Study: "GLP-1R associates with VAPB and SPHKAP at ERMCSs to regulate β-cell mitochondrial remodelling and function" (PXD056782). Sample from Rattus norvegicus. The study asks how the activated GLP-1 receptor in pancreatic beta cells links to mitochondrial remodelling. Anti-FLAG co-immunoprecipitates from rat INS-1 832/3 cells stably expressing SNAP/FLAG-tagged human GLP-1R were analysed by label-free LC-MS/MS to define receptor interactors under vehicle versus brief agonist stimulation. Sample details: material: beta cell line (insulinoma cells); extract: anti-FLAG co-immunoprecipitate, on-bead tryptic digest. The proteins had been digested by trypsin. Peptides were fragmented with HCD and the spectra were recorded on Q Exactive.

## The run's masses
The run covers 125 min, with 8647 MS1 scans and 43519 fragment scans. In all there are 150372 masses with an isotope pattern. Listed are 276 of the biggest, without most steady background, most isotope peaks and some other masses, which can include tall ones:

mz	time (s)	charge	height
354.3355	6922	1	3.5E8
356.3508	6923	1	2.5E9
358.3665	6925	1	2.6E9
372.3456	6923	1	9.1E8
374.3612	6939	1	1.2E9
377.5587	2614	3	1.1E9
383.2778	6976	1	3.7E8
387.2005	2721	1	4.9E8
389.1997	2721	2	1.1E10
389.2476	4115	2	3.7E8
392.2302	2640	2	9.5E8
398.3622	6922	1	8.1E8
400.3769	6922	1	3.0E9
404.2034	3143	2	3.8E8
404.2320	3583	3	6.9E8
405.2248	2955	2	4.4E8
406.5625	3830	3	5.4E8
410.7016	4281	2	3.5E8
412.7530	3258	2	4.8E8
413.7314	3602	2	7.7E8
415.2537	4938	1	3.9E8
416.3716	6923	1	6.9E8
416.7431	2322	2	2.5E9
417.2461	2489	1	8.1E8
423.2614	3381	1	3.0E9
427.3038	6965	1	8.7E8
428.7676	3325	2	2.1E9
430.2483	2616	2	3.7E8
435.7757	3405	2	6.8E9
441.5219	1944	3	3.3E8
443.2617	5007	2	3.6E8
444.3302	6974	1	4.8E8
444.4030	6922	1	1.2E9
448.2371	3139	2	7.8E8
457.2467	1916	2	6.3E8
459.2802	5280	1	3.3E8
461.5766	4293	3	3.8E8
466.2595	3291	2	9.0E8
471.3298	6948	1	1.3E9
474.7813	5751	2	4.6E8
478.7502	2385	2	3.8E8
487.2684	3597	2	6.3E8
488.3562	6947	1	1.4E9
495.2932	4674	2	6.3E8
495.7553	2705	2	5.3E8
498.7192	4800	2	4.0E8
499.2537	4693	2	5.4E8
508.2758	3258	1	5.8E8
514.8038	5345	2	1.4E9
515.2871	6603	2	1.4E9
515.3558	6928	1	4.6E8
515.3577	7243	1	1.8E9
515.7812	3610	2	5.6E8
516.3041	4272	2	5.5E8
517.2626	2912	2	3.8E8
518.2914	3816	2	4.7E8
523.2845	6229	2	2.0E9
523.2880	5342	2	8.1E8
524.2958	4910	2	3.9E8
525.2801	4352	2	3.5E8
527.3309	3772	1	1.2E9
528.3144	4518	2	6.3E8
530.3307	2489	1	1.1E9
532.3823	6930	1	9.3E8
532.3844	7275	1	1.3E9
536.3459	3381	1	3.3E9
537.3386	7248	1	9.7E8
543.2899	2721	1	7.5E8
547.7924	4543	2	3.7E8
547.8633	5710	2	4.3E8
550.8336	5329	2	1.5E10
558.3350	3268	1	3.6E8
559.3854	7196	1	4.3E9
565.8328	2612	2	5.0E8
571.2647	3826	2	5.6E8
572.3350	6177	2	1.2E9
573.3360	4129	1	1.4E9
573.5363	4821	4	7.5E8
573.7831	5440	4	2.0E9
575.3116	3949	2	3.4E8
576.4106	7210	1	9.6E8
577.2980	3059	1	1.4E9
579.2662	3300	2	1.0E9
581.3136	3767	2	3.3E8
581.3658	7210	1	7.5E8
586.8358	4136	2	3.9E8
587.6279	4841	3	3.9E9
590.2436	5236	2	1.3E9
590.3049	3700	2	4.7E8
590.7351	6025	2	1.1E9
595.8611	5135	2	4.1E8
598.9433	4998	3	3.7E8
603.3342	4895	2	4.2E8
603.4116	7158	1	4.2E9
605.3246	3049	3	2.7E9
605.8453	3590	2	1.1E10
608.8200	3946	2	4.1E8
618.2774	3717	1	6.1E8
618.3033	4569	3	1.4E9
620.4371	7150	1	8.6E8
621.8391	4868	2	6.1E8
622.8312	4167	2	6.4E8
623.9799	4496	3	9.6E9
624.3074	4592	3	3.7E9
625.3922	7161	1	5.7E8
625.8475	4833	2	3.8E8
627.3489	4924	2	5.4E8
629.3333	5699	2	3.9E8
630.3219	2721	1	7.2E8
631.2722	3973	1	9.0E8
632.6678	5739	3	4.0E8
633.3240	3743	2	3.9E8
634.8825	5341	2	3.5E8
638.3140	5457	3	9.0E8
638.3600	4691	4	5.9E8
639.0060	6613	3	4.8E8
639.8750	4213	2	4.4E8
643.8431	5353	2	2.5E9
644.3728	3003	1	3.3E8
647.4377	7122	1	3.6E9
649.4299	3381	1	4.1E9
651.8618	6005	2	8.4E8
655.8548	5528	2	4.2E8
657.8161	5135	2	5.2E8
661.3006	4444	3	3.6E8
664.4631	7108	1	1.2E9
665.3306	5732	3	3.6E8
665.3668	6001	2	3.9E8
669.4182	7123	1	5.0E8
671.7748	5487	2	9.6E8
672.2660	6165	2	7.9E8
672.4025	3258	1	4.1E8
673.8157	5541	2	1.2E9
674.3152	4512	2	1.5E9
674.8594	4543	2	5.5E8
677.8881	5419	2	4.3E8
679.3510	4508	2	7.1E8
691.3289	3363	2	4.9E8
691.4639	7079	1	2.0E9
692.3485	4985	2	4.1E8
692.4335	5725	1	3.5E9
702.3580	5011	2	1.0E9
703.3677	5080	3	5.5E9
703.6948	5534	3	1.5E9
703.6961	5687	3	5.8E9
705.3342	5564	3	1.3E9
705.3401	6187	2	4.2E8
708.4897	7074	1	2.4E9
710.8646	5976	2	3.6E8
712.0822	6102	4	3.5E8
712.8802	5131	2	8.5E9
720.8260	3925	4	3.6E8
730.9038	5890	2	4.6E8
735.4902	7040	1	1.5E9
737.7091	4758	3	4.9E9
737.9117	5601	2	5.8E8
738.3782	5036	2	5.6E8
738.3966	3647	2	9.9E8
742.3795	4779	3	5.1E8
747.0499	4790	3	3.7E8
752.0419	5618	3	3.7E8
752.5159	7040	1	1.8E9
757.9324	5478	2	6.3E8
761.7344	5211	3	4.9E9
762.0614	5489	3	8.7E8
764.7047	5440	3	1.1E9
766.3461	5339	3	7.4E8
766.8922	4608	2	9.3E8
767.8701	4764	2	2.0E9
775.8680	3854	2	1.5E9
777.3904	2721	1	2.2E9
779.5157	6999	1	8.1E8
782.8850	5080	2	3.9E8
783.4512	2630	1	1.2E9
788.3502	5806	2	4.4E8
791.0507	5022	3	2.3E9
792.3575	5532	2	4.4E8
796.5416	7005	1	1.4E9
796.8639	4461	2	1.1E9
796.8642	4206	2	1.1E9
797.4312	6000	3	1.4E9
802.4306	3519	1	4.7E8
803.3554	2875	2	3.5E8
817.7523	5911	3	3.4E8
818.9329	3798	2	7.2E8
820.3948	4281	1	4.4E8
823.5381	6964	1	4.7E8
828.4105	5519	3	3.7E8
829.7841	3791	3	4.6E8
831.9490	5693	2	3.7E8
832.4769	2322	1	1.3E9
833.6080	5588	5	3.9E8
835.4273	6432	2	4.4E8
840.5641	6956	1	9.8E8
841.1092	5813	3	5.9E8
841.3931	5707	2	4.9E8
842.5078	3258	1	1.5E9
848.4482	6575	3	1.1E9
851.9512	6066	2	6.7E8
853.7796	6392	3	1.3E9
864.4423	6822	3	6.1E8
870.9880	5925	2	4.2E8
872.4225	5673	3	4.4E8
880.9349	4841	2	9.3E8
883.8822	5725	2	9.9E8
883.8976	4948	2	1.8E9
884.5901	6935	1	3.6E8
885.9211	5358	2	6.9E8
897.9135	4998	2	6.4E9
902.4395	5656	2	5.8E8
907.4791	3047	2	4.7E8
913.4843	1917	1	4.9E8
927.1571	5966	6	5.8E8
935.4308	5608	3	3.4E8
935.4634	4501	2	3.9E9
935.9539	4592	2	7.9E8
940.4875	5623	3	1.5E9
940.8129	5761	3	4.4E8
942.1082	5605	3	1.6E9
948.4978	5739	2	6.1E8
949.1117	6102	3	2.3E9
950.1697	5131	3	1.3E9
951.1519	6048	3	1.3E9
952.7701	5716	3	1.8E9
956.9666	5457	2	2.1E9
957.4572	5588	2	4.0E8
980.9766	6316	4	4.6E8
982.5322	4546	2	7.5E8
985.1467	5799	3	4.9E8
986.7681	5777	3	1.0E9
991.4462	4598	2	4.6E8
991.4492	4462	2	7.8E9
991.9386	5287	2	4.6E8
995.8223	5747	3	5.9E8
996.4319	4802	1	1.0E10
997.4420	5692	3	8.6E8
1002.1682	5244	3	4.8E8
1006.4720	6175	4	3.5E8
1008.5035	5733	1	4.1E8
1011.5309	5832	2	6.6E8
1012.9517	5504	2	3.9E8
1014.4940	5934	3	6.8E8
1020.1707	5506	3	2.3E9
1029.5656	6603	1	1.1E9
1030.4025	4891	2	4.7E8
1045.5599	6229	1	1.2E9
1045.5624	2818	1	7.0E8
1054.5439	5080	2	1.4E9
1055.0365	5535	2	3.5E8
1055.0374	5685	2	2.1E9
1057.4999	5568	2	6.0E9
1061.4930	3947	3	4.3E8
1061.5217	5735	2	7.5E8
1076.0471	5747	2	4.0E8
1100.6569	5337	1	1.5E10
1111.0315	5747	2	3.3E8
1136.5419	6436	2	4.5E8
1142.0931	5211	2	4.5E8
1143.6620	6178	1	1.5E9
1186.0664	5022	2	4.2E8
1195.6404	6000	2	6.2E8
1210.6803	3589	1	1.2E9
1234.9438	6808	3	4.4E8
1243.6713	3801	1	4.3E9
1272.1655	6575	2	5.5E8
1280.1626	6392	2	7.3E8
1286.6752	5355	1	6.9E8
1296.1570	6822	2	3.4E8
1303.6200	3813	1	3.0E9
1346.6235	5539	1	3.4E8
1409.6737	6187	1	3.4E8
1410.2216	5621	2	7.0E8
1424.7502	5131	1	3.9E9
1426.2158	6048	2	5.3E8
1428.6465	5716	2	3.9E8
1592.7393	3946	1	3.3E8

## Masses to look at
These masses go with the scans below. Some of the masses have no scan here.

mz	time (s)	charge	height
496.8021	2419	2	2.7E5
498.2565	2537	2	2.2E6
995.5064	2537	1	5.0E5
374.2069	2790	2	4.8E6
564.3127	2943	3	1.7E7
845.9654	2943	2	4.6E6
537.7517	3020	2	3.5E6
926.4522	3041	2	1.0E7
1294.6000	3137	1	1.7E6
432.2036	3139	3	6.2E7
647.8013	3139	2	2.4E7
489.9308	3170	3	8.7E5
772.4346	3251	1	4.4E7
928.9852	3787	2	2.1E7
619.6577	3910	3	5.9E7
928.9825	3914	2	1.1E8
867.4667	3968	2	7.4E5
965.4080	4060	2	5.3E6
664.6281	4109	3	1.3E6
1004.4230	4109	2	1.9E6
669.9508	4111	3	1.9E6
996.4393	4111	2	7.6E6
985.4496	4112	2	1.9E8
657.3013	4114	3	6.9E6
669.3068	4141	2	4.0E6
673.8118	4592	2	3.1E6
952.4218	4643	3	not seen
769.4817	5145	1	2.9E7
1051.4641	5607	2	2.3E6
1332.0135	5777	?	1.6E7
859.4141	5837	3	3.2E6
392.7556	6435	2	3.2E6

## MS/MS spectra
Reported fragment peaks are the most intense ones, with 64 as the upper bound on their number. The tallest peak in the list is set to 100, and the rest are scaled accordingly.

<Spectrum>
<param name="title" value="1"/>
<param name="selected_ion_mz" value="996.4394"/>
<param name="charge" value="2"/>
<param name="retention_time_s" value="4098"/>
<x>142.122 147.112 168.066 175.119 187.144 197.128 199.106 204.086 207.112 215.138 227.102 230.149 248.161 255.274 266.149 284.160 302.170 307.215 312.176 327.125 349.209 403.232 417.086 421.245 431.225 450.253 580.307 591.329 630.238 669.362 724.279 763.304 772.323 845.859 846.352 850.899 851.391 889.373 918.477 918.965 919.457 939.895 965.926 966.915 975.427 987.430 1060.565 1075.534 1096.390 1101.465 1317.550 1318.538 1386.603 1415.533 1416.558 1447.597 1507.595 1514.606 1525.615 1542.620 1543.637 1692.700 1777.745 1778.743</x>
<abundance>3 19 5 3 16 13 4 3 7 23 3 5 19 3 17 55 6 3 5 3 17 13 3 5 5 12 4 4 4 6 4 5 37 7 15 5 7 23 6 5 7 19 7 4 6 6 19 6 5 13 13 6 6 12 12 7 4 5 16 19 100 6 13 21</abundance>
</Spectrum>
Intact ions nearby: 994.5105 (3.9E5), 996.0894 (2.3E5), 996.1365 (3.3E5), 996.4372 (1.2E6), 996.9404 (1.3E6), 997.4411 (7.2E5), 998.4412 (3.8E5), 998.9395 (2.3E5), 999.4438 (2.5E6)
Assignment: ITSFPESESYSYETTTK + a sodium ion in place of a proton (+21.982 Da) (site open)
Match probability: 90%
Interpreted peaks:
* 147.112 = y1
* 187.144 = a2
* 197.128 = b2-H2O
* 199.106 = int. PE-CO
* 215.138 = b2
* 227.102 = int. PE
* 230.149 = y2-H2O
* 248.161 = y2
* 284.160 = b3-H2O
* 302.170 = b3
* 349.209 = y3
* 431.225 = b4-H2O
* 450.253 = y4
* 772.323 = y13^2
* 845.859 = y14^2
* 889.373 = y15^2
* 939.895 = y16^2
* 987.430 = prec-H2O^2
* 1101.465 = y9
* 1317.550 = y11
* 1525.615 = y13-H2O
* 1542.620 = b13
* 1543.637 = y13
* 1777.745 = y15
* 1778.743 = y15 13C

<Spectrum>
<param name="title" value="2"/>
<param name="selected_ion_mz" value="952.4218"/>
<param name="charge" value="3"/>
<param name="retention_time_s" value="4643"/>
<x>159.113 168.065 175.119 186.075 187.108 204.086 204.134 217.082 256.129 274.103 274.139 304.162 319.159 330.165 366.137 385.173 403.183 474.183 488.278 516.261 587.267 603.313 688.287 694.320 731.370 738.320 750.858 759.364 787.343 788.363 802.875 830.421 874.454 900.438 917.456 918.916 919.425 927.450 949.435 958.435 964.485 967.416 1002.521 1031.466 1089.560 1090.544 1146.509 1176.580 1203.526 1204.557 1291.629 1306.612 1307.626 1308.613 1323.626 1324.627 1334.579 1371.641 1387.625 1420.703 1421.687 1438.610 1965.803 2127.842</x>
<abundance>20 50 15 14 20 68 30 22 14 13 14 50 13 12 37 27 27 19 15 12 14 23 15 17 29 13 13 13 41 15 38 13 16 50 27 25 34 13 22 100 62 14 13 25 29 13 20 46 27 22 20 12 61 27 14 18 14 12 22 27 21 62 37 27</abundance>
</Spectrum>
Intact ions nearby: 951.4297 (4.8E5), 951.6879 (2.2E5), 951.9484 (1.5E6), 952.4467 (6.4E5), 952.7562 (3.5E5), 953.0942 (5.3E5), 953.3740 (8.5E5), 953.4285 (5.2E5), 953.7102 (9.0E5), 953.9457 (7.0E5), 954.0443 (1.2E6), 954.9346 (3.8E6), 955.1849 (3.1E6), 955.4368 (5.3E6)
Assignment: RTDEDAVLMDGMTESDTASVNENGLGK
Match probability: 90%
Interpreted peaks:
* 159.113 = y3^2
* 187.108 = y2-NH3
* 204.134 = y2
* 385.173 = b7-H2O^2
* 488.278 = y5
* 688.287 = b6
* 731.370 = y7
* 759.364 = a7
* 787.343 = b7
* 830.421 = y8
* 900.438 = b8
* 917.456 = y9
* 1031.466 = b9
* 1089.560 = y11
* 1146.509 = b10
* 1203.526 = b11
* 1204.557 = y12
* 1291.629 = y13
* 1334.579 = b12

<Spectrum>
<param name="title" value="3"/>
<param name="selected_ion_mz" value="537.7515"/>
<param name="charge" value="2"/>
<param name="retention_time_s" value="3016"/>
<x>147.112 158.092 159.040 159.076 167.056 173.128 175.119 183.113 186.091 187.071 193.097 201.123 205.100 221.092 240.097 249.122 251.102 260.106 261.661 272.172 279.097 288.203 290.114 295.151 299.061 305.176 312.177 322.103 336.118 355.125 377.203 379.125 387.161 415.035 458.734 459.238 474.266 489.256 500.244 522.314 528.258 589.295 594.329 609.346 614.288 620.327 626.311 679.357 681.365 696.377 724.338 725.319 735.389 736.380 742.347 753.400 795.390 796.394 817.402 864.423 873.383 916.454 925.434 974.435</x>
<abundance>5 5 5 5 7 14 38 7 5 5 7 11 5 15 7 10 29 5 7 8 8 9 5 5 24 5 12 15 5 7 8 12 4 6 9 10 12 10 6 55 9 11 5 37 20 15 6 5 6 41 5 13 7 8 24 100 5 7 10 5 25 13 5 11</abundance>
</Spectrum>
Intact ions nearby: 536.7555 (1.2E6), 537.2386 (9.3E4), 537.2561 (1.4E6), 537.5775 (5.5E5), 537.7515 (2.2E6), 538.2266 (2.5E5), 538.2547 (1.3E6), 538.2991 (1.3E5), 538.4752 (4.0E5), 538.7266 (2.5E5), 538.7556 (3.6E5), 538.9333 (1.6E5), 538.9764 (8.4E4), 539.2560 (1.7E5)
Assignment: (+43.01)-DYGSSPLHR
Match probability: 90%
Interpreted peaks:
* 158.092 = y1-NH3
* 159.040 = b1
* 175.119 = y1
* 193.097 = int. YG-CO
* 221.092 = int. YG
* 261.661 = y4^2
* 295.151 = y2-NH3
* 305.176 = y5^2
* 312.177 = y2
* 322.103 = b2
* 377.203 = y7^2
* 379.125 = b3
* 458.734 = y8^2
* 459.238 = y8^2 13C
* 522.314 = y4
* 609.346 = y5
* 679.357 = y6-NH3
* 696.377 = y6
* 735.389 = y7-H2O
* 753.400 = y7
* 916.454 = y8

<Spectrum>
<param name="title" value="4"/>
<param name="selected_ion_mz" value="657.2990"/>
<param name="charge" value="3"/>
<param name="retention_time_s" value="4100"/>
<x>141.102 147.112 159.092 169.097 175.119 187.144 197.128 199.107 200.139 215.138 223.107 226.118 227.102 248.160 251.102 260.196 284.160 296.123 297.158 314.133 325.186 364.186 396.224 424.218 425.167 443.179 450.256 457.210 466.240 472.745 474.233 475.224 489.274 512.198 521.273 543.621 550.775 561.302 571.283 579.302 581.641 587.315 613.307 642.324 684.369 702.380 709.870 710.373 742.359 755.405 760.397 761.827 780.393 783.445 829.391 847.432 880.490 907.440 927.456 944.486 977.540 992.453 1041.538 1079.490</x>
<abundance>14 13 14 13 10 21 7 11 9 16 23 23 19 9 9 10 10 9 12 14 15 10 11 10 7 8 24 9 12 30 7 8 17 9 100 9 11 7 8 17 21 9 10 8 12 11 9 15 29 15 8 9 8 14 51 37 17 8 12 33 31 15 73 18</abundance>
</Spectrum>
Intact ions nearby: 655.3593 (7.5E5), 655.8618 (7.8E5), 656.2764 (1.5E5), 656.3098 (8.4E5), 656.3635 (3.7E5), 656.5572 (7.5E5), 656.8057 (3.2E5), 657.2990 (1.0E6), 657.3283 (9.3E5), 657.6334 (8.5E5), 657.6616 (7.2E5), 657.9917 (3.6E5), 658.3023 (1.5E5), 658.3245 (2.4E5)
Against scan 1, this peptide measures about 21.99 Da lighter. The peaks in common include scan 1's b2, y1, y2 and y4. Moved by the same mass: that scan's y9 to 1079.490.
Assignment: ITSFPESESYSYETTTK
Match probability: 99%
Interpreted peaks:
* 147.112 = y1
* 187.144 = a2
* 197.128 = b2-H2O
* 215.138 = b2
* 248.160 = y2
* 284.160 = b3-H2O
* 296.123 = int. PES-H2O
* 314.133 = int. PES
* 443.179 = int. PESE
* 450.256 = y4
* 579.302 = y5
* 742.359 = y6
* 829.391 = y7
* 992.453 = y8
* 1079.490 = y9

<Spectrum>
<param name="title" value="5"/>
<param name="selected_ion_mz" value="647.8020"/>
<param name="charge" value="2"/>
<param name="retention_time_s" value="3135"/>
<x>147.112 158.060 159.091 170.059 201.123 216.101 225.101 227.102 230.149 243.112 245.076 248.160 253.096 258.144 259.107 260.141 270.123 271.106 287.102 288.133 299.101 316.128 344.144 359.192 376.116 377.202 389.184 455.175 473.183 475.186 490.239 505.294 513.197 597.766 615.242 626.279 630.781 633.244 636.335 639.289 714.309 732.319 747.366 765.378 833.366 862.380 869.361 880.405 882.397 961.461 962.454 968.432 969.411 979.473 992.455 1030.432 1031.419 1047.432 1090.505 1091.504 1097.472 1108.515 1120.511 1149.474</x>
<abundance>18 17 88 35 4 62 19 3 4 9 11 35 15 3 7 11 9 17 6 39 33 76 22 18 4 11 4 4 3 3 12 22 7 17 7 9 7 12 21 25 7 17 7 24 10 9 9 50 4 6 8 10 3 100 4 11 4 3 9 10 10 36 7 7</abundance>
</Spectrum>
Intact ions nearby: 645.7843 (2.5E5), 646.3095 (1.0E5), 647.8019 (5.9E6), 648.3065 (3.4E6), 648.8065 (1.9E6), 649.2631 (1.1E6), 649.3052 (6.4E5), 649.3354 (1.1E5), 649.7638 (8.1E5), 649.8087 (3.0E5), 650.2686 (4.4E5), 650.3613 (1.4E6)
Assignment: WEVDEMKETK
Match probability: 99%
Interpreted peaks:
* 147.112 = y1
* 159.091 = imm(W)
* 230.149 = y2-H2O
* 245.076 = int. DE
* 248.160 = y2
* 258.144 = int. KE
* 260.141 = int. MK
* 288.133 = a2
* 316.128 = b2
* 344.144 = int. EVD
* 359.192 = y3-H2O
* 376.116 = int. DEM
* 377.202 = y3
* 389.184 = int. EMK
* 473.183 = int. EVDE
* 475.186 = int. VDEM
* 490.239 = y8^2
* 505.294 = y4
* 636.335 = y5
* 639.289 = prec-NH3^2
* 747.366 = y6-H2O
* 765.378 = y6
* 880.405 = y7
* 961.461 = y8-H2O
* 962.454 = y8-NH3
* 979.473 = y8
* 1047.432 = b8
* 1090.505 = y9-H2O
* 1091.504 = y9-H2O 13C
* 1108.515 = y9

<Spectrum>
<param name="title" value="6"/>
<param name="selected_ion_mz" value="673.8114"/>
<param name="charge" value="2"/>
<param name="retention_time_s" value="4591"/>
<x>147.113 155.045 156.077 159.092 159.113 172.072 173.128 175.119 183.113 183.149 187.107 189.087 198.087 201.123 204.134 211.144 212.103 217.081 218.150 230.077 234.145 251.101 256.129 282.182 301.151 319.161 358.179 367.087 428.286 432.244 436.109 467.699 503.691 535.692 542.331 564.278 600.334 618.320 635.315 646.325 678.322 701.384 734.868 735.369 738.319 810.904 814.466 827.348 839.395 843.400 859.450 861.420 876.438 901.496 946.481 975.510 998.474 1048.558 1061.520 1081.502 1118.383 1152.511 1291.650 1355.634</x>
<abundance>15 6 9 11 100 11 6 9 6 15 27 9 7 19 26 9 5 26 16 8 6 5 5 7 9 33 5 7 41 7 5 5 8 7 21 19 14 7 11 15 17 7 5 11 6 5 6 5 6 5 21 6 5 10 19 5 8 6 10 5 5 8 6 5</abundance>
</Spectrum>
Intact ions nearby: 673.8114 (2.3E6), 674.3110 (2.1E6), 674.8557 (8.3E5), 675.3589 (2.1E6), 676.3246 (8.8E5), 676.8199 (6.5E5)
Assignment: GNNDSWMNPLAK
Match probability: 99%
Interpreted peaks:
* 147.113 = y1
* 155.045 = b2-NH3
* 159.092 = imm(W)
* 172.072 = b2
* 201.123 = y2-NH3
* 218.150 = y2
* 282.182 = int. PLA
* 428.286 = y4
* 542.331 = y5
* 859.450 = y7
* 946.481 = y8

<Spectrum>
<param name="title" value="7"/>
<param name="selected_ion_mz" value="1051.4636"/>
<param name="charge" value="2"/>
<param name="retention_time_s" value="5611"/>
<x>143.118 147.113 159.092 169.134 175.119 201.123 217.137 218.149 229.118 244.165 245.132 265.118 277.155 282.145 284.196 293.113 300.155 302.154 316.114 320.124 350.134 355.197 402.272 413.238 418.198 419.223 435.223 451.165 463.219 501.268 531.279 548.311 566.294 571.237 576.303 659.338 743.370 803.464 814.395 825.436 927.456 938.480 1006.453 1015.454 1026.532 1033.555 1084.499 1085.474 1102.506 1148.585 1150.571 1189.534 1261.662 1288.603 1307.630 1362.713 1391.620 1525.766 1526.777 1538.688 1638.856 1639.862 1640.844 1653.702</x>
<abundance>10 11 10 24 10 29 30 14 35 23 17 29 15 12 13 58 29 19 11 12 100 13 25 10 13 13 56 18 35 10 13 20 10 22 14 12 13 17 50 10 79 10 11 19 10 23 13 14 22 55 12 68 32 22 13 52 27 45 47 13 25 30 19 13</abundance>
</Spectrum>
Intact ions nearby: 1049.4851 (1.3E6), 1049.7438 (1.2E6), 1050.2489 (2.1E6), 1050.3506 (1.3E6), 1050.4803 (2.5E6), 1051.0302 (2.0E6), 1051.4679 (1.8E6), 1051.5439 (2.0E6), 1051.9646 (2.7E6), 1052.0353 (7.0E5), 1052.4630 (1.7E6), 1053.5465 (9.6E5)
Assignment: IMGFDFCVSSSNPSEQEPK
Match probability: 99%
Interpreted peaks:
* 147.113 = y1
* 217.137 = a2
* 244.165 = y2
* 245.132 = b2
* 302.154 = b3
* 320.124 = int. GFD
* 355.197 = y3-H2O
* 451.165 = int. MGFD
* 501.268 = y4
* 571.237 = int. PSEQE
* 814.395 = y7
* 1084.499 = y10-H2O
* 1085.474 = y10-NH3
* 1102.506 = y10
* 1189.534 = y11
* 1288.603 = y12
* 1391.620 = y13
* 1538.688 = y14
* 1653.702 = y15

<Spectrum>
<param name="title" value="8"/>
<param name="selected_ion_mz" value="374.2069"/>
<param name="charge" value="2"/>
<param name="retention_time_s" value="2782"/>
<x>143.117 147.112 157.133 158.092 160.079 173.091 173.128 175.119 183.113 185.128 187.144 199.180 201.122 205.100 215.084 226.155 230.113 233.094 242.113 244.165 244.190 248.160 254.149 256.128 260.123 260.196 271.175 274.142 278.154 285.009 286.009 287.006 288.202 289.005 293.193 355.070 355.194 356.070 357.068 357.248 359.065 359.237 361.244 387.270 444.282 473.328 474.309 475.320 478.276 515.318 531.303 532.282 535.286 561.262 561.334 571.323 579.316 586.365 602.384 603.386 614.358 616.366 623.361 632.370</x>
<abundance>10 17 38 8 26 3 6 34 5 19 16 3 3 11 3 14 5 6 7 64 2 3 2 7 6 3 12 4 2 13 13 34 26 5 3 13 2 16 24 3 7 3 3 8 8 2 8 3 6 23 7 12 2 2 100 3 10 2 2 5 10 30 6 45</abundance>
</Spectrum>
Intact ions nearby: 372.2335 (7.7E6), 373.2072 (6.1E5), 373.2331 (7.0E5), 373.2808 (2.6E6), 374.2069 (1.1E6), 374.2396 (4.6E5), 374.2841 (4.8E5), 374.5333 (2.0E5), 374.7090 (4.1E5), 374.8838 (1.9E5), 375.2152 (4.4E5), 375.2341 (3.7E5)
Assignment: MTASLPK
Match probability: 99%
Interpreted peaks:
* 147.112 = y1
* 205.100 = a2
* 215.084 = b2-H2O
* 226.155 = y2-H2O
* 233.094 = b2
* 242.113 = int. TAS-H2O
* 244.165 = y2
* 260.123 = int. TAS
* 357.248 = y3
* 444.282 = y4
* 515.318 = y5
* 616.366 = y6

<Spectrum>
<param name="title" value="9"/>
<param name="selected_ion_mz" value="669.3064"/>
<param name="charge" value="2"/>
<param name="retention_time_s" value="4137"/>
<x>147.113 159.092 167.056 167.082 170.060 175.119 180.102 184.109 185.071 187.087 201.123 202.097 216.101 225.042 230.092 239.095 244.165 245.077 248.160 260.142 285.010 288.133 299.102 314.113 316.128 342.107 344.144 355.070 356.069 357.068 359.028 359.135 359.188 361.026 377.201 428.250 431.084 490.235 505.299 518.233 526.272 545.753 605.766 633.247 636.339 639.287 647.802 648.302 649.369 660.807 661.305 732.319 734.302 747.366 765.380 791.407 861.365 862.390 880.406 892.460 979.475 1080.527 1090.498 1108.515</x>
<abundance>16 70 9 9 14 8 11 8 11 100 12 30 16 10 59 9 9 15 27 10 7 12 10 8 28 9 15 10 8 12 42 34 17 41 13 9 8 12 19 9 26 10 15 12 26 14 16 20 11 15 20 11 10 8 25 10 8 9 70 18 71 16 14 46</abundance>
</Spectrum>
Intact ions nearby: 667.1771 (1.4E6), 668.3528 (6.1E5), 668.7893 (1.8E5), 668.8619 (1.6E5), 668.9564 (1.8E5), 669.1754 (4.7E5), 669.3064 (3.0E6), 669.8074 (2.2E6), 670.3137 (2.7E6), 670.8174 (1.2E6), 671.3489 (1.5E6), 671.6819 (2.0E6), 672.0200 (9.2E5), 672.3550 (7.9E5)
Relative to scan 5, this peptide measures about 43.01 Da heavier. Shared peaks include that scan's y2, y3, y4, y5, y6, y7, y8 and y9. Moved by the same mass: that scan's b2 to 359.135.
Assignment: (+43.01)-WEVDEMKETK
Match probability: 80%
Lower-ranked matches: none of these (prob. 20%)
Interpreted peaks:
* 147.113 = y1
* 159.092 = imm(W)
* 202.097 = a1
* 230.092 = b1
* 245.077 = int. DE
* 248.160 = y2
* 260.142 = int. MK
* 344.144 = int. EVD
* 359.135 = b2
* 377.201 = y3
* 490.235 = int. MKET
* 505.299 = y4
* 545.753 = y9-H2O^2
* 636.339 = y5
* 747.366 = y6-H2O
* 765.380 = y6
* 862.390 = y7-H2O
* 880.406 = y7
* 979.475 = y8
* 1090.498 = y9-H2O
* 1108.515 = y9

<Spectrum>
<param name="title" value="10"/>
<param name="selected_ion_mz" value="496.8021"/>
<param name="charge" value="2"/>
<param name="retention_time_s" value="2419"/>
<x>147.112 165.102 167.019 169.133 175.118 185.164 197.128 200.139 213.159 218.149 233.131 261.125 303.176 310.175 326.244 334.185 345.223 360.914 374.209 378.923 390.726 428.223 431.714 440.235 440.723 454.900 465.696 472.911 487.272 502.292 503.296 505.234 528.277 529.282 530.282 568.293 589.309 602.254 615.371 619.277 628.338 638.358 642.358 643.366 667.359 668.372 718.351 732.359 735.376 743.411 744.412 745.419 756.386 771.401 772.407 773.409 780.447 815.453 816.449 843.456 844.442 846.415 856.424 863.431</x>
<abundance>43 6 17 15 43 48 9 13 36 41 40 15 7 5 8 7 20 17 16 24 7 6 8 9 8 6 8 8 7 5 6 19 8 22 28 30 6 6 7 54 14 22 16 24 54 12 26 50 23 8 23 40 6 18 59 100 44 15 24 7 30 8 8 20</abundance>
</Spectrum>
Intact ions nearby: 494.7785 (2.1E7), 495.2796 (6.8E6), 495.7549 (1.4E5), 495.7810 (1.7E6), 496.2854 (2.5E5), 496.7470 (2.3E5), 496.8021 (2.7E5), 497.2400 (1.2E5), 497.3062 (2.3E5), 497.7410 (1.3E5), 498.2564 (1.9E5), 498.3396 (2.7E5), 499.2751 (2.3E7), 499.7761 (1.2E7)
Assignment: VLLVQHQR
Match probability: 99%
Interpreted peaks:
* 175.118 = y1
* 185.164 = a2
* 213.159 = b2
* 303.176 = y2
* 326.244 = b3
* 334.185 = y5^2
* 390.726 = y6^2
* 440.235 = y3
* 568.293 = y4
* 667.359 = y5
* 780.447 = y6

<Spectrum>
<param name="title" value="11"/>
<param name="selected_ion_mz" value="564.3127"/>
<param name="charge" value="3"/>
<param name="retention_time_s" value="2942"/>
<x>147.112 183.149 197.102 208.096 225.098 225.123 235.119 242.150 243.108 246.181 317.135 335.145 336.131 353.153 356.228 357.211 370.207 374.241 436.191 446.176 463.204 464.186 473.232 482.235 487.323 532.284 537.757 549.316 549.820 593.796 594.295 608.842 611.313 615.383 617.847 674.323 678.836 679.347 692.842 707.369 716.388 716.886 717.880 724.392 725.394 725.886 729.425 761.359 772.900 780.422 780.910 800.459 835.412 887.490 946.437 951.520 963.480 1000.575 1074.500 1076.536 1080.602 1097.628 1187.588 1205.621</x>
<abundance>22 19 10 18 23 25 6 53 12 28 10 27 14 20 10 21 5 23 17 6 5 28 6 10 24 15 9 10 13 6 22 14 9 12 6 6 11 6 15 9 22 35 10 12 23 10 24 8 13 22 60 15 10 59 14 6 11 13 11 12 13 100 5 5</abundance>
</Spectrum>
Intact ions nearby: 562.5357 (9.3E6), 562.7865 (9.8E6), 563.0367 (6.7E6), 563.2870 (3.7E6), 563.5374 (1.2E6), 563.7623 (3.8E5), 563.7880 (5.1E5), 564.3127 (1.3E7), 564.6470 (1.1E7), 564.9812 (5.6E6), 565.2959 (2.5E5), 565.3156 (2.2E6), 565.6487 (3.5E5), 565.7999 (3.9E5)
Assignment: LQQSHPLSANQIQVK
Match probability: 99%
Interpreted peaks:
* 147.112 = y1
* 197.102 = int. SH-CO
* 225.098 = int. SH
* 225.123 = b2-NH3
* 235.119 = int. HP
* 242.150 = b2
* 243.108 = int. NQ
* 246.181 = y2
* 335.145 = int. QSH-H2O
* 353.153 = int. QSH
* 356.228 = y3-H2O
* 357.211 = y3-NH3
* 370.207 = b3
* 374.241 = y3
* 487.323 = y4
* 549.316 = y10^2
* 549.820 = y10^2 13C
* 593.796 = b11-H2O^2
* 594.295 = b5
* 608.842 = y11-H2O^2
* 611.313 = int. PLSANQ
* 615.383 = y5
* 617.847 = y11^2
* 674.323 = b6-NH3
* 716.388 = y13-H2O^2
* 716.886 = y13-NH3^2
* 725.394 = y13^2
* 729.425 = y6
* 772.900 = b14^2
* 780.422 = y14-H2O^2
* 780.910 = y14-NH3^2
* 800.459 = y7
* 887.490 = y8
* 1000.575 = y9
* 1076.536 = b10
* 1080.602 = y10-NH3
* 1097.628 = y10
* 1187.588 = b11-NH3

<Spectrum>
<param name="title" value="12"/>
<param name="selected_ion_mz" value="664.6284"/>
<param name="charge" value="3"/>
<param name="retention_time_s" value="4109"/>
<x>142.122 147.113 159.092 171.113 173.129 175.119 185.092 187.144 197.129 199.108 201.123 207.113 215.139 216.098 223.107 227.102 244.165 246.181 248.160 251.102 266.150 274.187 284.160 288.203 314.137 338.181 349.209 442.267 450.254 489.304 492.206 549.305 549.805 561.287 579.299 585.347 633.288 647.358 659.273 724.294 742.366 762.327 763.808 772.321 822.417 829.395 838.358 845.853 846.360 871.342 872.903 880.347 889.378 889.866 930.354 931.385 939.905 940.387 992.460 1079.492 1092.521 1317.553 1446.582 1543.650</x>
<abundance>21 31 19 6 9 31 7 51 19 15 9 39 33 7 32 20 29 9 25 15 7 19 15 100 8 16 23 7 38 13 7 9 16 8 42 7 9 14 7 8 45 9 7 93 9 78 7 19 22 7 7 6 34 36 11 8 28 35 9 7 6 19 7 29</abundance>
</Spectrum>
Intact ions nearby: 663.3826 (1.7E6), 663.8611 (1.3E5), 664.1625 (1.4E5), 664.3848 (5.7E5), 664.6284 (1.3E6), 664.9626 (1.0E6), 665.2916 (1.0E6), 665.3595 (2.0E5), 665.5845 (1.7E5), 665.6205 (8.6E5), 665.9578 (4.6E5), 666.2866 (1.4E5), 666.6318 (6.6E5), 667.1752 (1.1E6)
Same neutral mass as scan 1, at another charge and at about the same time. A modification may sit on another residue here, which would move the fragments between the two sites. The peaks in common include scan 1's y3, y4, y11, y13, y13^2, y14^2, y15^2 and y16^2.
Assignment: ITSFPESESYSYETTTK, carrying a sodium ion in place of a proton (+21.982 Da) at an undetermined site
Match probability: 90%
Interpreted peaks:
* 147.113 = y1
* 187.144 = a2
* 197.129 = b2-H2O
* 199.108 = int. PE-CO
* 215.139 = b2
* 223.107 = int. SY-CO
* 227.102 = int. PE
* 248.160 = y2
* 251.102 = int. SY
* 284.160 = b3-H2O
* 314.137 = int. PES
* 349.209 = y3
* 450.254 = y4
* 561.287 = y5-H2O
* 579.299 = y5
* 659.273 = y11^2
* 742.366 = y6
* 763.808 = y13-NH3^2
* 772.321 = y13^2
* 829.395 = y7
* 845.853 = y14^2
* 846.360 = y14^2 13C
* 889.378 = y15^2
* 931.385 = y16-NH3^2
* 939.905 = y16^2
* 992.460 = y8
* 1079.492 = y9
* 1317.553 = y11
* 1446.582 = y12
* 1543.650 = y13

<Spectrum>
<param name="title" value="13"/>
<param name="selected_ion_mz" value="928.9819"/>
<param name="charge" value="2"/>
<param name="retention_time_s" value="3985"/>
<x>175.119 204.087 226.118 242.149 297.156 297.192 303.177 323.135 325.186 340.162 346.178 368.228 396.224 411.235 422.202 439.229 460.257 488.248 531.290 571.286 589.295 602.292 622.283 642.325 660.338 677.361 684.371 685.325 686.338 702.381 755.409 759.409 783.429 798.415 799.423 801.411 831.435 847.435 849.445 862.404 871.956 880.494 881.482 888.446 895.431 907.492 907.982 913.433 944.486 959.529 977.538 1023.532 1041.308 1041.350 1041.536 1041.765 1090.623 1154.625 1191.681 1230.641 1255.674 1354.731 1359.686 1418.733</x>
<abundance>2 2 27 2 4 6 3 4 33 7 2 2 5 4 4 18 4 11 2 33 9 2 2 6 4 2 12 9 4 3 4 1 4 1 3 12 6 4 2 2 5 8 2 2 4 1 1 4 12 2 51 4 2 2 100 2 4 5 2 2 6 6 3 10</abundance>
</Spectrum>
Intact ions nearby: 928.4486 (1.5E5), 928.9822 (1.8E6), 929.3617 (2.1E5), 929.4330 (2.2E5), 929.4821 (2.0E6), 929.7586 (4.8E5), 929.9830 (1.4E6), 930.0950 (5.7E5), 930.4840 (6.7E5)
Assignment: (+43.01)-APQVYTIPPPKEQM(+15.99)AK
Match probability: 85%
Lower-ranked matches: none of these (prob. 15%)
Interpreted peaks:
* 323.135 = b3-NH3
* 325.186 = int. PQV
* 340.162 = b3
* 411.235 = a4
* 422.202 = b4-NH3
* 439.229 = b4
* 488.248 = int. PQVY
* 589.295 = int. PQVYT
* 602.292 = b5
* 622.283 = y5
* 677.361 = int. PPPKEQ
* 685.325 = b6-H2O
* 702.381 = int. PQVYTI
* 759.409 = y13^2
* 783.429 = y7-CH4SO
* 798.415 = b7-H2O
* 847.435 = y7
* 871.956 = y15^2
* 944.486 = y8
* 977.538 = y9-CH4SO
* 1023.532 = y9-H2O
* 1041.536 = y9
* 1090.623 = y10-CH4SO
* 1154.625 = y10
* 1255.674 = y11
* 1354.731 = y12-CH4SO
* 1418.733 = y12

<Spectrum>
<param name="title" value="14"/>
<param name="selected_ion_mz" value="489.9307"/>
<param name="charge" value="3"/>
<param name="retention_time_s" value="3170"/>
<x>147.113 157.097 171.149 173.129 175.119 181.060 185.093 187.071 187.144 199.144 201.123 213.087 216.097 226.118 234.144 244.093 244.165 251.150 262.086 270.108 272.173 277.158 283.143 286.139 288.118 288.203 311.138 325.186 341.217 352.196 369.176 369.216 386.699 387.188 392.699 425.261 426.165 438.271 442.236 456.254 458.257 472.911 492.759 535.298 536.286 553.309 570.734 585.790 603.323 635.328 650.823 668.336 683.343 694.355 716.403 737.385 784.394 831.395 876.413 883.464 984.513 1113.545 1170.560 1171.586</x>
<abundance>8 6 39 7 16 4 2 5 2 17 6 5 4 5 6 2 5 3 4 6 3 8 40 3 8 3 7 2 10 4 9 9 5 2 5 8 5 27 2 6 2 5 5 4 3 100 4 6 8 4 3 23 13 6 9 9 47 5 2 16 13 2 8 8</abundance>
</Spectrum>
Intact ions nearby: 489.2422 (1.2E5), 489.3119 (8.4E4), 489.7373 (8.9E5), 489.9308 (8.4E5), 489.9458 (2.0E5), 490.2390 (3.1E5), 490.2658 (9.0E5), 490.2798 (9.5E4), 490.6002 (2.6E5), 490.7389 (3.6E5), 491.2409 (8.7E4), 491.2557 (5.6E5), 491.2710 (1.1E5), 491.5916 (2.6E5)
Assignment: VVVGETVTEEHLR
Match probability: 99%
Interpreted peaks:
* 171.149 = a2
* 175.119 = y1
* 199.144 = b2
* 270.108 = int. GET-H2O
* 286.139 = int. VGE
* 288.118 = int. GET
* 288.203 = y2
* 387.188 = int. VGET
* 392.699 = y6^2
* 425.261 = y3
* 442.236 = y7^2
* 492.759 = y8^2
* 536.286 = y4-H2O
* 585.790 = y10^2
* 635.328 = y11^2
* 683.343 = y5
* 784.394 = y6
* 883.464 = y7
* 984.513 = y8
* 1113.545 = y9
* 1170.560 = y10

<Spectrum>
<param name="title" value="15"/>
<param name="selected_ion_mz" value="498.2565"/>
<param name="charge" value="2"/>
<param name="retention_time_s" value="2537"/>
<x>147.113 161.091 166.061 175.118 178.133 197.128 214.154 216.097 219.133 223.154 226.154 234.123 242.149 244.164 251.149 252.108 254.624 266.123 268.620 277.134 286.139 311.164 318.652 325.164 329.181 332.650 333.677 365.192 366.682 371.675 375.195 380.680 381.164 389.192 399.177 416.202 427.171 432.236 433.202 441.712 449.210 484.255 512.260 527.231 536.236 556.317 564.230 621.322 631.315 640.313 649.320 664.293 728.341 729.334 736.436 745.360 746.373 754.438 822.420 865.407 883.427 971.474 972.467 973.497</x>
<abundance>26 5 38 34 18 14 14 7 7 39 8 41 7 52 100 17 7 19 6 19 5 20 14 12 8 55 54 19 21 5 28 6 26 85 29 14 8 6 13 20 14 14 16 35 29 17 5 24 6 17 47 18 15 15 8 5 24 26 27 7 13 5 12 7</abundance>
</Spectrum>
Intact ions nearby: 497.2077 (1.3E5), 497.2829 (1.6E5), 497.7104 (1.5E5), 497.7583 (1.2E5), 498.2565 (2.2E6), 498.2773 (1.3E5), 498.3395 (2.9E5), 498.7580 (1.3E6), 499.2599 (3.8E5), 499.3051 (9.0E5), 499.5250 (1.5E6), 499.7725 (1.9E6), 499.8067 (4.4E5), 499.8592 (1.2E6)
Assignment: LHNFHQLS
Match probability: 99%
Interpreted peaks:
* 219.133 = y2
* 223.154 = a2
* 251.149 = b2
* 325.164 = b5^2
* 329.181 = y3-H2O
* 365.192 = b3
* 380.680 = b6-NH3^2
* 389.192 = b6^2
* 399.177 = int. HNF
* 433.202 = y7-NH3^2
* 441.712 = y7^2
* 484.255 = y4
* 512.260 = b4
* 527.231 = int. NFHQ
* 536.236 = int. HNFH
* 621.322 = a5
* 631.315 = y5
* 649.320 = b5
* 728.341 = y6-NH3
* 745.360 = y6

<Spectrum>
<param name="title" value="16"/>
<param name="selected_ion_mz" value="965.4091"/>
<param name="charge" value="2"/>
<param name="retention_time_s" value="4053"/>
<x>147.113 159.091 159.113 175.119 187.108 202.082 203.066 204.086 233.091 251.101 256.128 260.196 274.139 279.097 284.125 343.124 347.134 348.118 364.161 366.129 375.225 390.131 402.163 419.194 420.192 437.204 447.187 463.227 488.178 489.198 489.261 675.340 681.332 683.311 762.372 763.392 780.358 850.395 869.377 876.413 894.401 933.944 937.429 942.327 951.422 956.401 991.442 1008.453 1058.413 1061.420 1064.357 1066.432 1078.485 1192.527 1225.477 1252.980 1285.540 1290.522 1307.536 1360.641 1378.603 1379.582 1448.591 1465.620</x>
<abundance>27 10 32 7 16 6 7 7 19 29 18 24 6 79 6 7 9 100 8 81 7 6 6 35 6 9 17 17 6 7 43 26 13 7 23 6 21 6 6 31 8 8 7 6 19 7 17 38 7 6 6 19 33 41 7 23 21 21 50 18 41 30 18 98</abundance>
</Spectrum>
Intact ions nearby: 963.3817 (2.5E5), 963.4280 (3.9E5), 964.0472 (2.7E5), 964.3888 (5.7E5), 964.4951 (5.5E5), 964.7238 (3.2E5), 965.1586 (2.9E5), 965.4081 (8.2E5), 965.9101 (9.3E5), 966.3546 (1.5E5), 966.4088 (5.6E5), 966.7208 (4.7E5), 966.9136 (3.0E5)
Assignment: YDSVSADNSDNSWNDIK
Match probability: 99%
Interpreted peaks:
* 147.113 = y1
* 159.091 = imm(W)
* 159.113 = int. SV-CO
* 187.108 = int. SV
* 202.082 = int. NS
* 203.066 = int. DS
* 251.101 = a2
* 256.128 = int. SVS-H2O
* 260.196 = y2
* 274.139 = int. SVS
* 279.097 = b2
* 348.118 = b3-H2O
* 366.129 = b3
* 375.225 = y3
* 447.187 = b4-H2O
* 489.261 = y4
* 675.340 = y5
* 762.372 = y6
* 876.413 = y7
* 956.401 = prec-H2O^2
* 991.442 = y8
* 1078.485 = y9
* 1192.527 = y10
* 1290.522 = y11-NH3
* 1307.536 = y11
* 1378.603 = y12
* 1448.591 = y13-NH3
* 1465.620 = y13

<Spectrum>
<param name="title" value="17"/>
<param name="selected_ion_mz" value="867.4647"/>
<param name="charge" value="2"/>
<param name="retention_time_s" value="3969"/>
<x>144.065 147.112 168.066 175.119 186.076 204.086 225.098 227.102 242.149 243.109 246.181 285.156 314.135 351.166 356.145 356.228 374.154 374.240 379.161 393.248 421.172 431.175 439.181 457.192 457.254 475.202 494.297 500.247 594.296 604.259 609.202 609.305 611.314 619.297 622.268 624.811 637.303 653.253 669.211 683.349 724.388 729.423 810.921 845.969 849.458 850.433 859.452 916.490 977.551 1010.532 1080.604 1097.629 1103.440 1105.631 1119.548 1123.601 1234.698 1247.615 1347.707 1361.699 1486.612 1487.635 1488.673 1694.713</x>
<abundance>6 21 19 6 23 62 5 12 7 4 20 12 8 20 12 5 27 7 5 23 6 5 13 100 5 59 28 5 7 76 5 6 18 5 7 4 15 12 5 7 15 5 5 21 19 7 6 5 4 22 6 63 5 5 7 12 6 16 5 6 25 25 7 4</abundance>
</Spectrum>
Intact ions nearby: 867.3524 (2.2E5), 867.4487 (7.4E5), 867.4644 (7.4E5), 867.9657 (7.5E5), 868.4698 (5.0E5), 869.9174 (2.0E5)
Relative to scan 11, this peptide measures about 43.00 Da heavier. Recurring here: scan 11's y1, y2, y3, y6 and y10. Moved by the same mass: that scan's b2 to 285.156, b5 to 637.303, b10 to 1119.548.
Assignment: (+43.01)-LQQSHPLSANQIQVK
Match probability: 75%
Lower-ranked matches: none of these (prob. 25%)
Interpreted peaks:
* 147.112 = y1
* 246.181 = y2
* 285.156 = b2
* 356.228 = y3-H2O
* 374.240 = y3
* 500.247 = b4
* 619.297 = b5-H2O
* 637.303 = b5
* 729.423 = y6
* 1080.604 = y10-NH3
* 1097.629 = y10
* 1119.548 = b10
* 1234.698 = y11
* 1247.615 = b11

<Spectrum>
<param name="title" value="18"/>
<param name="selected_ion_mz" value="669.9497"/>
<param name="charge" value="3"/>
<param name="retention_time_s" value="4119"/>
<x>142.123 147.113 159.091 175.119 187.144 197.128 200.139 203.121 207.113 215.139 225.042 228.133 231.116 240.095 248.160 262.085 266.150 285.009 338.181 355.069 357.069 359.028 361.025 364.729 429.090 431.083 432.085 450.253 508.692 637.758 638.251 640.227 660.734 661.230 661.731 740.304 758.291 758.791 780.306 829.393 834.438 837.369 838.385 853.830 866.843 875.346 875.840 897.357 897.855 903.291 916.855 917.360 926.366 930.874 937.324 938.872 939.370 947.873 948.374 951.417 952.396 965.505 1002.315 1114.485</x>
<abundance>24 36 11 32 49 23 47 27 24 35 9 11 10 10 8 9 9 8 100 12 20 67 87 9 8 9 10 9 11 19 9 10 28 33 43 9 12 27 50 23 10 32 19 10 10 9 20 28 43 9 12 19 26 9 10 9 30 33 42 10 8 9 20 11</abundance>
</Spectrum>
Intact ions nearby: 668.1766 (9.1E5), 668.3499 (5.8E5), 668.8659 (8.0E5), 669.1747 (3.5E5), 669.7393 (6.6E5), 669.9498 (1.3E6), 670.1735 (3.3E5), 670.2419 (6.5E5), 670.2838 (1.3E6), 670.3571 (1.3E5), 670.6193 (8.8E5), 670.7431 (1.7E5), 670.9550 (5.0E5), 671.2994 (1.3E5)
Relative to scan 4, the neutral mass is about 37.95 Da heavier. Recurring here: that scan's b2, y1, y2, y4 and y7.
Assignment: ITSFPESESYSYETTTK with a calcium ion in place of two protons (+37.947 Da) (unlocalised)
Match probability: 90%
Interpreted peaks:
* 147.113 = y1
* 187.144 = a2
* 197.128 = b2-H2O
* 215.139 = b2
* 248.160 = y2
* 450.253 = y4
* 780.306 = y13^2
* 829.393 = y7
* 897.357 = y15^2
* 897.855 = y15^2 13C
* 938.872 = y16-H2O^2
* 939.370 = y16-NH3^2
* 947.873 = y16^2
* 948.374 = y16^2 13C

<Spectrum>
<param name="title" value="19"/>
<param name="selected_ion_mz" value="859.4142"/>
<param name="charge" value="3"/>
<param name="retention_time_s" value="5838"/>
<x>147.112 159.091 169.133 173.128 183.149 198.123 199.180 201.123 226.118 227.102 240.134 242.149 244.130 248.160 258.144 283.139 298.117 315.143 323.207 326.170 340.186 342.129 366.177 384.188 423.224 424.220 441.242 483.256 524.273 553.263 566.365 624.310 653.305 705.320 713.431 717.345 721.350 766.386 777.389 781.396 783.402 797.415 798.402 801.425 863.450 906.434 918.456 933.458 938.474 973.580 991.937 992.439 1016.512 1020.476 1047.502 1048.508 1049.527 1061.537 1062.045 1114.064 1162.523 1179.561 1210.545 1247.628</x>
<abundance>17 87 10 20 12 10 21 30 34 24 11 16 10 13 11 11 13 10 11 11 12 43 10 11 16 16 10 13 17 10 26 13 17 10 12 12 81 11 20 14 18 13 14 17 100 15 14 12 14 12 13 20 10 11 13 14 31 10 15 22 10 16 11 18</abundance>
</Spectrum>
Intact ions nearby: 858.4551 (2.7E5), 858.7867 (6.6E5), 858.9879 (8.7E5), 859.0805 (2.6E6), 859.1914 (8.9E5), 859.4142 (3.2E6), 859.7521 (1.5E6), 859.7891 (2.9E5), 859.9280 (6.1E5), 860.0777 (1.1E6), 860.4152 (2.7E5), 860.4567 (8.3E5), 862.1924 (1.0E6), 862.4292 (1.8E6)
Assignment: LQAQVQELEENDEWPLETFEK at M+1
Match probability: 98%
Interpreted peaks:
* 147.112 = y1
* 159.091 = imm(W)
* 242.149 = b2
* 258.144 = y2-H2O
* 340.186 = int. PLE
* 423.224 = y3
* 424.220 = b4-NH3
* 441.242 = b4
* 524.273 = y4
* 653.305 = y5
* 717.345 = int. PLETFE
* 766.386 = y6
* 797.415 = b7
* 863.450 = y7
* 1049.527 = y8

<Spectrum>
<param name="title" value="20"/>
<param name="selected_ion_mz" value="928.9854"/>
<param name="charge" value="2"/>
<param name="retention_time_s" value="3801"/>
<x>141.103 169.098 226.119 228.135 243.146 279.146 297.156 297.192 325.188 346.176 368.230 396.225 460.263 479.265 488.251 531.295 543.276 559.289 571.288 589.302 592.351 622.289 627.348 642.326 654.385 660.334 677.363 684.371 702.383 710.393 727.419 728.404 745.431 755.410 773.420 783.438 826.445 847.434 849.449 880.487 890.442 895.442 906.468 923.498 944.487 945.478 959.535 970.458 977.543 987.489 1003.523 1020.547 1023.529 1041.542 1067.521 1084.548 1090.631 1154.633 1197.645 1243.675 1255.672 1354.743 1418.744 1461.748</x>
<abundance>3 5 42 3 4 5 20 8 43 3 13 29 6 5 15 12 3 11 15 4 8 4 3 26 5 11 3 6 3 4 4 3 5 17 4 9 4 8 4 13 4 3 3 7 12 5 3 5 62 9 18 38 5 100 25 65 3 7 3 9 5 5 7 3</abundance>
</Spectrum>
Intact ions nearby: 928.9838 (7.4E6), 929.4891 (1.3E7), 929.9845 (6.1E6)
Assignment: APQVYTIPPPK(+43.01)EQM(+15.99)AK
Match probability: 85%
Lower-ranked matches: none of these (prob. 15%)
Interpreted peaks:
* 141.103 = a2
* 169.098 = b2
* 279.146 = b3-H2O
* 297.156 = b3
* 325.188 = int. PQV
* 368.230 = a4
* 396.225 = b4
* 488.251 = int. PQVY
* 531.295 = a5
* 559.289 = b5
* 589.302 = int. PQVYT
* 622.289 = y5
* 642.326 = b6-H2O
* 660.334 = b6
* 702.383 = int. PQVYTI
* 745.431 = a7
* 755.410 = b7-H2O
* 773.420 = b7
* 826.445 = y7-CH4SO
* 890.442 = y7
* 923.498 = y8-CH4SO
* 987.489 = y8
* 1020.547 = y9-CH4SO
* 1067.521 = y9-NH3
* 1084.548 = y9
* 1461.748 = y12

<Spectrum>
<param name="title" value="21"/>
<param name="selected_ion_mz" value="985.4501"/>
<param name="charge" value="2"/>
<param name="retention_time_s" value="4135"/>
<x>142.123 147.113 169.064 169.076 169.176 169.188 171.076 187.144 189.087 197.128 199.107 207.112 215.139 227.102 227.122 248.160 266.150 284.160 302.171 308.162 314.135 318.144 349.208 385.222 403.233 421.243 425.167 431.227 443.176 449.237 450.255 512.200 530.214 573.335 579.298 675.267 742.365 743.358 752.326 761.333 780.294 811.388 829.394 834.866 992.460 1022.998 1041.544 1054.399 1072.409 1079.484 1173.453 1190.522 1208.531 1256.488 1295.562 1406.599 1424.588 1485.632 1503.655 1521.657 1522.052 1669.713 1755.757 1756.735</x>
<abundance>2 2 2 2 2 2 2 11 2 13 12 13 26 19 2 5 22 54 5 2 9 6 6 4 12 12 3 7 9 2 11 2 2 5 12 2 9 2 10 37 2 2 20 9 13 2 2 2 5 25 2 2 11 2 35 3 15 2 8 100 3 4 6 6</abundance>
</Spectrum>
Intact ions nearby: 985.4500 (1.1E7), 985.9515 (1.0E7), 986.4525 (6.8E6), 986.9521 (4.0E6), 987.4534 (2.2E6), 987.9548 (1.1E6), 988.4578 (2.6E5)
Same neutral mass as scan 4, in a different charge state. The peaks in common include scan 4's y1, y2, y4, y5, y6, y7, y8 and y9.
Assignment: ITSFPESESYSYETTTK
Match probability: 99%
Interpreted peaks:
* 147.113 = y1
* 171.076 = int. TS-H2O
* 187.144 = a2
* 189.087 = int. TS
* 197.128 = b2-H2O
* 199.107 = int. PE-CO
* 215.139 = b2
* 227.102 = int. PE
* 248.160 = y2
* 284.160 = b3-H2O
* 302.171 = b3
* 314.135 = int. PES
* 349.208 = y3
* 421.243 = a4
* 431.227 = b4-H2O
* 443.176 = int. PESE
* 449.237 = b4
* 450.255 = y4
* 579.298 = y5
* 742.365 = y6
* 752.326 = y13-H2O^2
* 761.333 = y13^2
* 811.388 = y7-H2O
* 829.394 = y7
* 834.866 = y14^2
* 992.460 = y8
* 1079.484 = y9
* 1190.522 = y10-H2O
* 1208.531 = y10
* 1295.562 = y11
* 1406.599 = y12-H2O
* 1503.655 = y13-H2O
* 1521.657 = y13
* 1755.757 = y15

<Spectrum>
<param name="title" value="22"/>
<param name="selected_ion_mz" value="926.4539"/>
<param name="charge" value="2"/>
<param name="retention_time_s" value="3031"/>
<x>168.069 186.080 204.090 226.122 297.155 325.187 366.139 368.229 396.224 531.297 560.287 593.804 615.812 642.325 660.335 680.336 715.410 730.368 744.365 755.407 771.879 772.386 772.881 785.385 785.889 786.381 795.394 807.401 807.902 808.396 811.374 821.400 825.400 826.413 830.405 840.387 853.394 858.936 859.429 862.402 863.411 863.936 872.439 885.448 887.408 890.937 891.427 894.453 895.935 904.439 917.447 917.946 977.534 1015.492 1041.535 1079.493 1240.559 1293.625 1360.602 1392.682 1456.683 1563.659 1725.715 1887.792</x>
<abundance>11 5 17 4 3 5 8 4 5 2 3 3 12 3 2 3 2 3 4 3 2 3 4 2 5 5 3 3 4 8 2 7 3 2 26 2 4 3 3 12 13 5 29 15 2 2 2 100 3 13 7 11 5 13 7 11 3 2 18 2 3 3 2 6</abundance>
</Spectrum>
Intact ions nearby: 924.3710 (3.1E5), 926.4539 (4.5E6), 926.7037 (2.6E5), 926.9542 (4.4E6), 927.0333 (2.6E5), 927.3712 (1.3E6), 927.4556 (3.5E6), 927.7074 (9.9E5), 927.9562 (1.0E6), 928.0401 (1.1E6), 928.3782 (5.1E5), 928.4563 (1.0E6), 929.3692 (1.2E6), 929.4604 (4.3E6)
Assignment: unassigned

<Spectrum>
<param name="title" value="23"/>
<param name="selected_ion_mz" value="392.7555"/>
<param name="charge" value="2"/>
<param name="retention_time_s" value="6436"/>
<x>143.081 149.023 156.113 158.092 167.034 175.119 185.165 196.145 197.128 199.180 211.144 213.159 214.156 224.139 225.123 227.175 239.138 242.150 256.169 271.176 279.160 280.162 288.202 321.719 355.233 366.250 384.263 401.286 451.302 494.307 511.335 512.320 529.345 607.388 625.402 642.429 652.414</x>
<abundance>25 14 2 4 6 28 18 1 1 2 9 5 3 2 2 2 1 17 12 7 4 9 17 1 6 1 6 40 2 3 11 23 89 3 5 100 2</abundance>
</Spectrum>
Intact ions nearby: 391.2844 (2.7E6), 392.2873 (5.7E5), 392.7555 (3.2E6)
Assignment: AAIVAALR
Match probability: 50%
Lower-ranked matches: (+43.01)-VLAGLIR (prob. 25%); none of these (prob. 25%)
The evidence is split between these peptides.
Interpreted peaks (top candidate):
* 143.081 = b2
* 158.092 = y1-NH3
* 175.119 = y1
* 185.165 = int. IV-CO
* 213.159 = int. IV
* 242.150 = int. VAA
* 271.176 = y2-NH3
* 288.202 = y2
* 321.719 = y6^2
* 355.233 = b4
* 512.320 = y5-NH3
* 529.345 = y5
* 625.402 = y6-NH3
* 642.429 = y6

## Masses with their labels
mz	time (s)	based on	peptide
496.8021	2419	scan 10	VLLVQHQR
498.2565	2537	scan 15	LHNFHQLS
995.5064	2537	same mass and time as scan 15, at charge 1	LHNFHQLS
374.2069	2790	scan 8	MTASLPK
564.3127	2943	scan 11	LQQSHPLSANQIQVK
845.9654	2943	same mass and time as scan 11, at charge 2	LQQSHPLSANQIQVK
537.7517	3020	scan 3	(+43.01)-DYGSSPLHR
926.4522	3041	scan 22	unassigned
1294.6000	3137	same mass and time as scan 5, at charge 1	WEVDEMKETK
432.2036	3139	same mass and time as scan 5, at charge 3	WEVDEMKETK
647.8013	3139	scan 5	WEVDEMKETK
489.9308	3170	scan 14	VVVGETVTEEHLR
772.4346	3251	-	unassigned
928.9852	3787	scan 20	APQVYTIPPPK(+43.01)EQM(+15.99)AK
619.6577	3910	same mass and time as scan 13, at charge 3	(+43.01)-APQVYTIPPPKEQM(+15.99)AK
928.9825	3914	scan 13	(+43.01)-APQVYTIPPPKEQM(+15.99)AK
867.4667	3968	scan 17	(+43.01)-LQQSHPLSANQIQVK (uncertain)
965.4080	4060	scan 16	YDSVSADNSDNSWNDIK
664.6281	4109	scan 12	ITSFPESESYSYETTTK + a sodium ion in place of a proton (+21.982 Da) (site open)
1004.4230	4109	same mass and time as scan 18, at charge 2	ITSFPESESYSYETTTK with a calcium ion in place of two protons (+37.947 Da) (unlocalised)
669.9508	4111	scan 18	ITSFPESESYSYETTTK plus a calcium ion in place of two protons (+37.947 Da), site not determined
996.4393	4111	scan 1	ITSFPESESYSYETTTK + a sodium ion in place of a proton (+21.982 Da) (site open)
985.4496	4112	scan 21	ITSFPESESYSYETTTK
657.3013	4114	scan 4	ITSFPESESYSYETTTK
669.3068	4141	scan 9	(+43.01)-WEVDEMKETK (uncertain)
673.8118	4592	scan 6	GNNDSWMNPLAK
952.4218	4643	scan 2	RTDEDAVLMDGMTESDTASVNENGLGK
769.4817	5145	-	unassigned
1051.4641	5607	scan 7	IMGFDFCVSSSNPSEQEPK
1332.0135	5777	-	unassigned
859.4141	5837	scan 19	LQAQVQELEENDEWPLETFEK at M+1
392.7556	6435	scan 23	AAIVAALR (only a guess)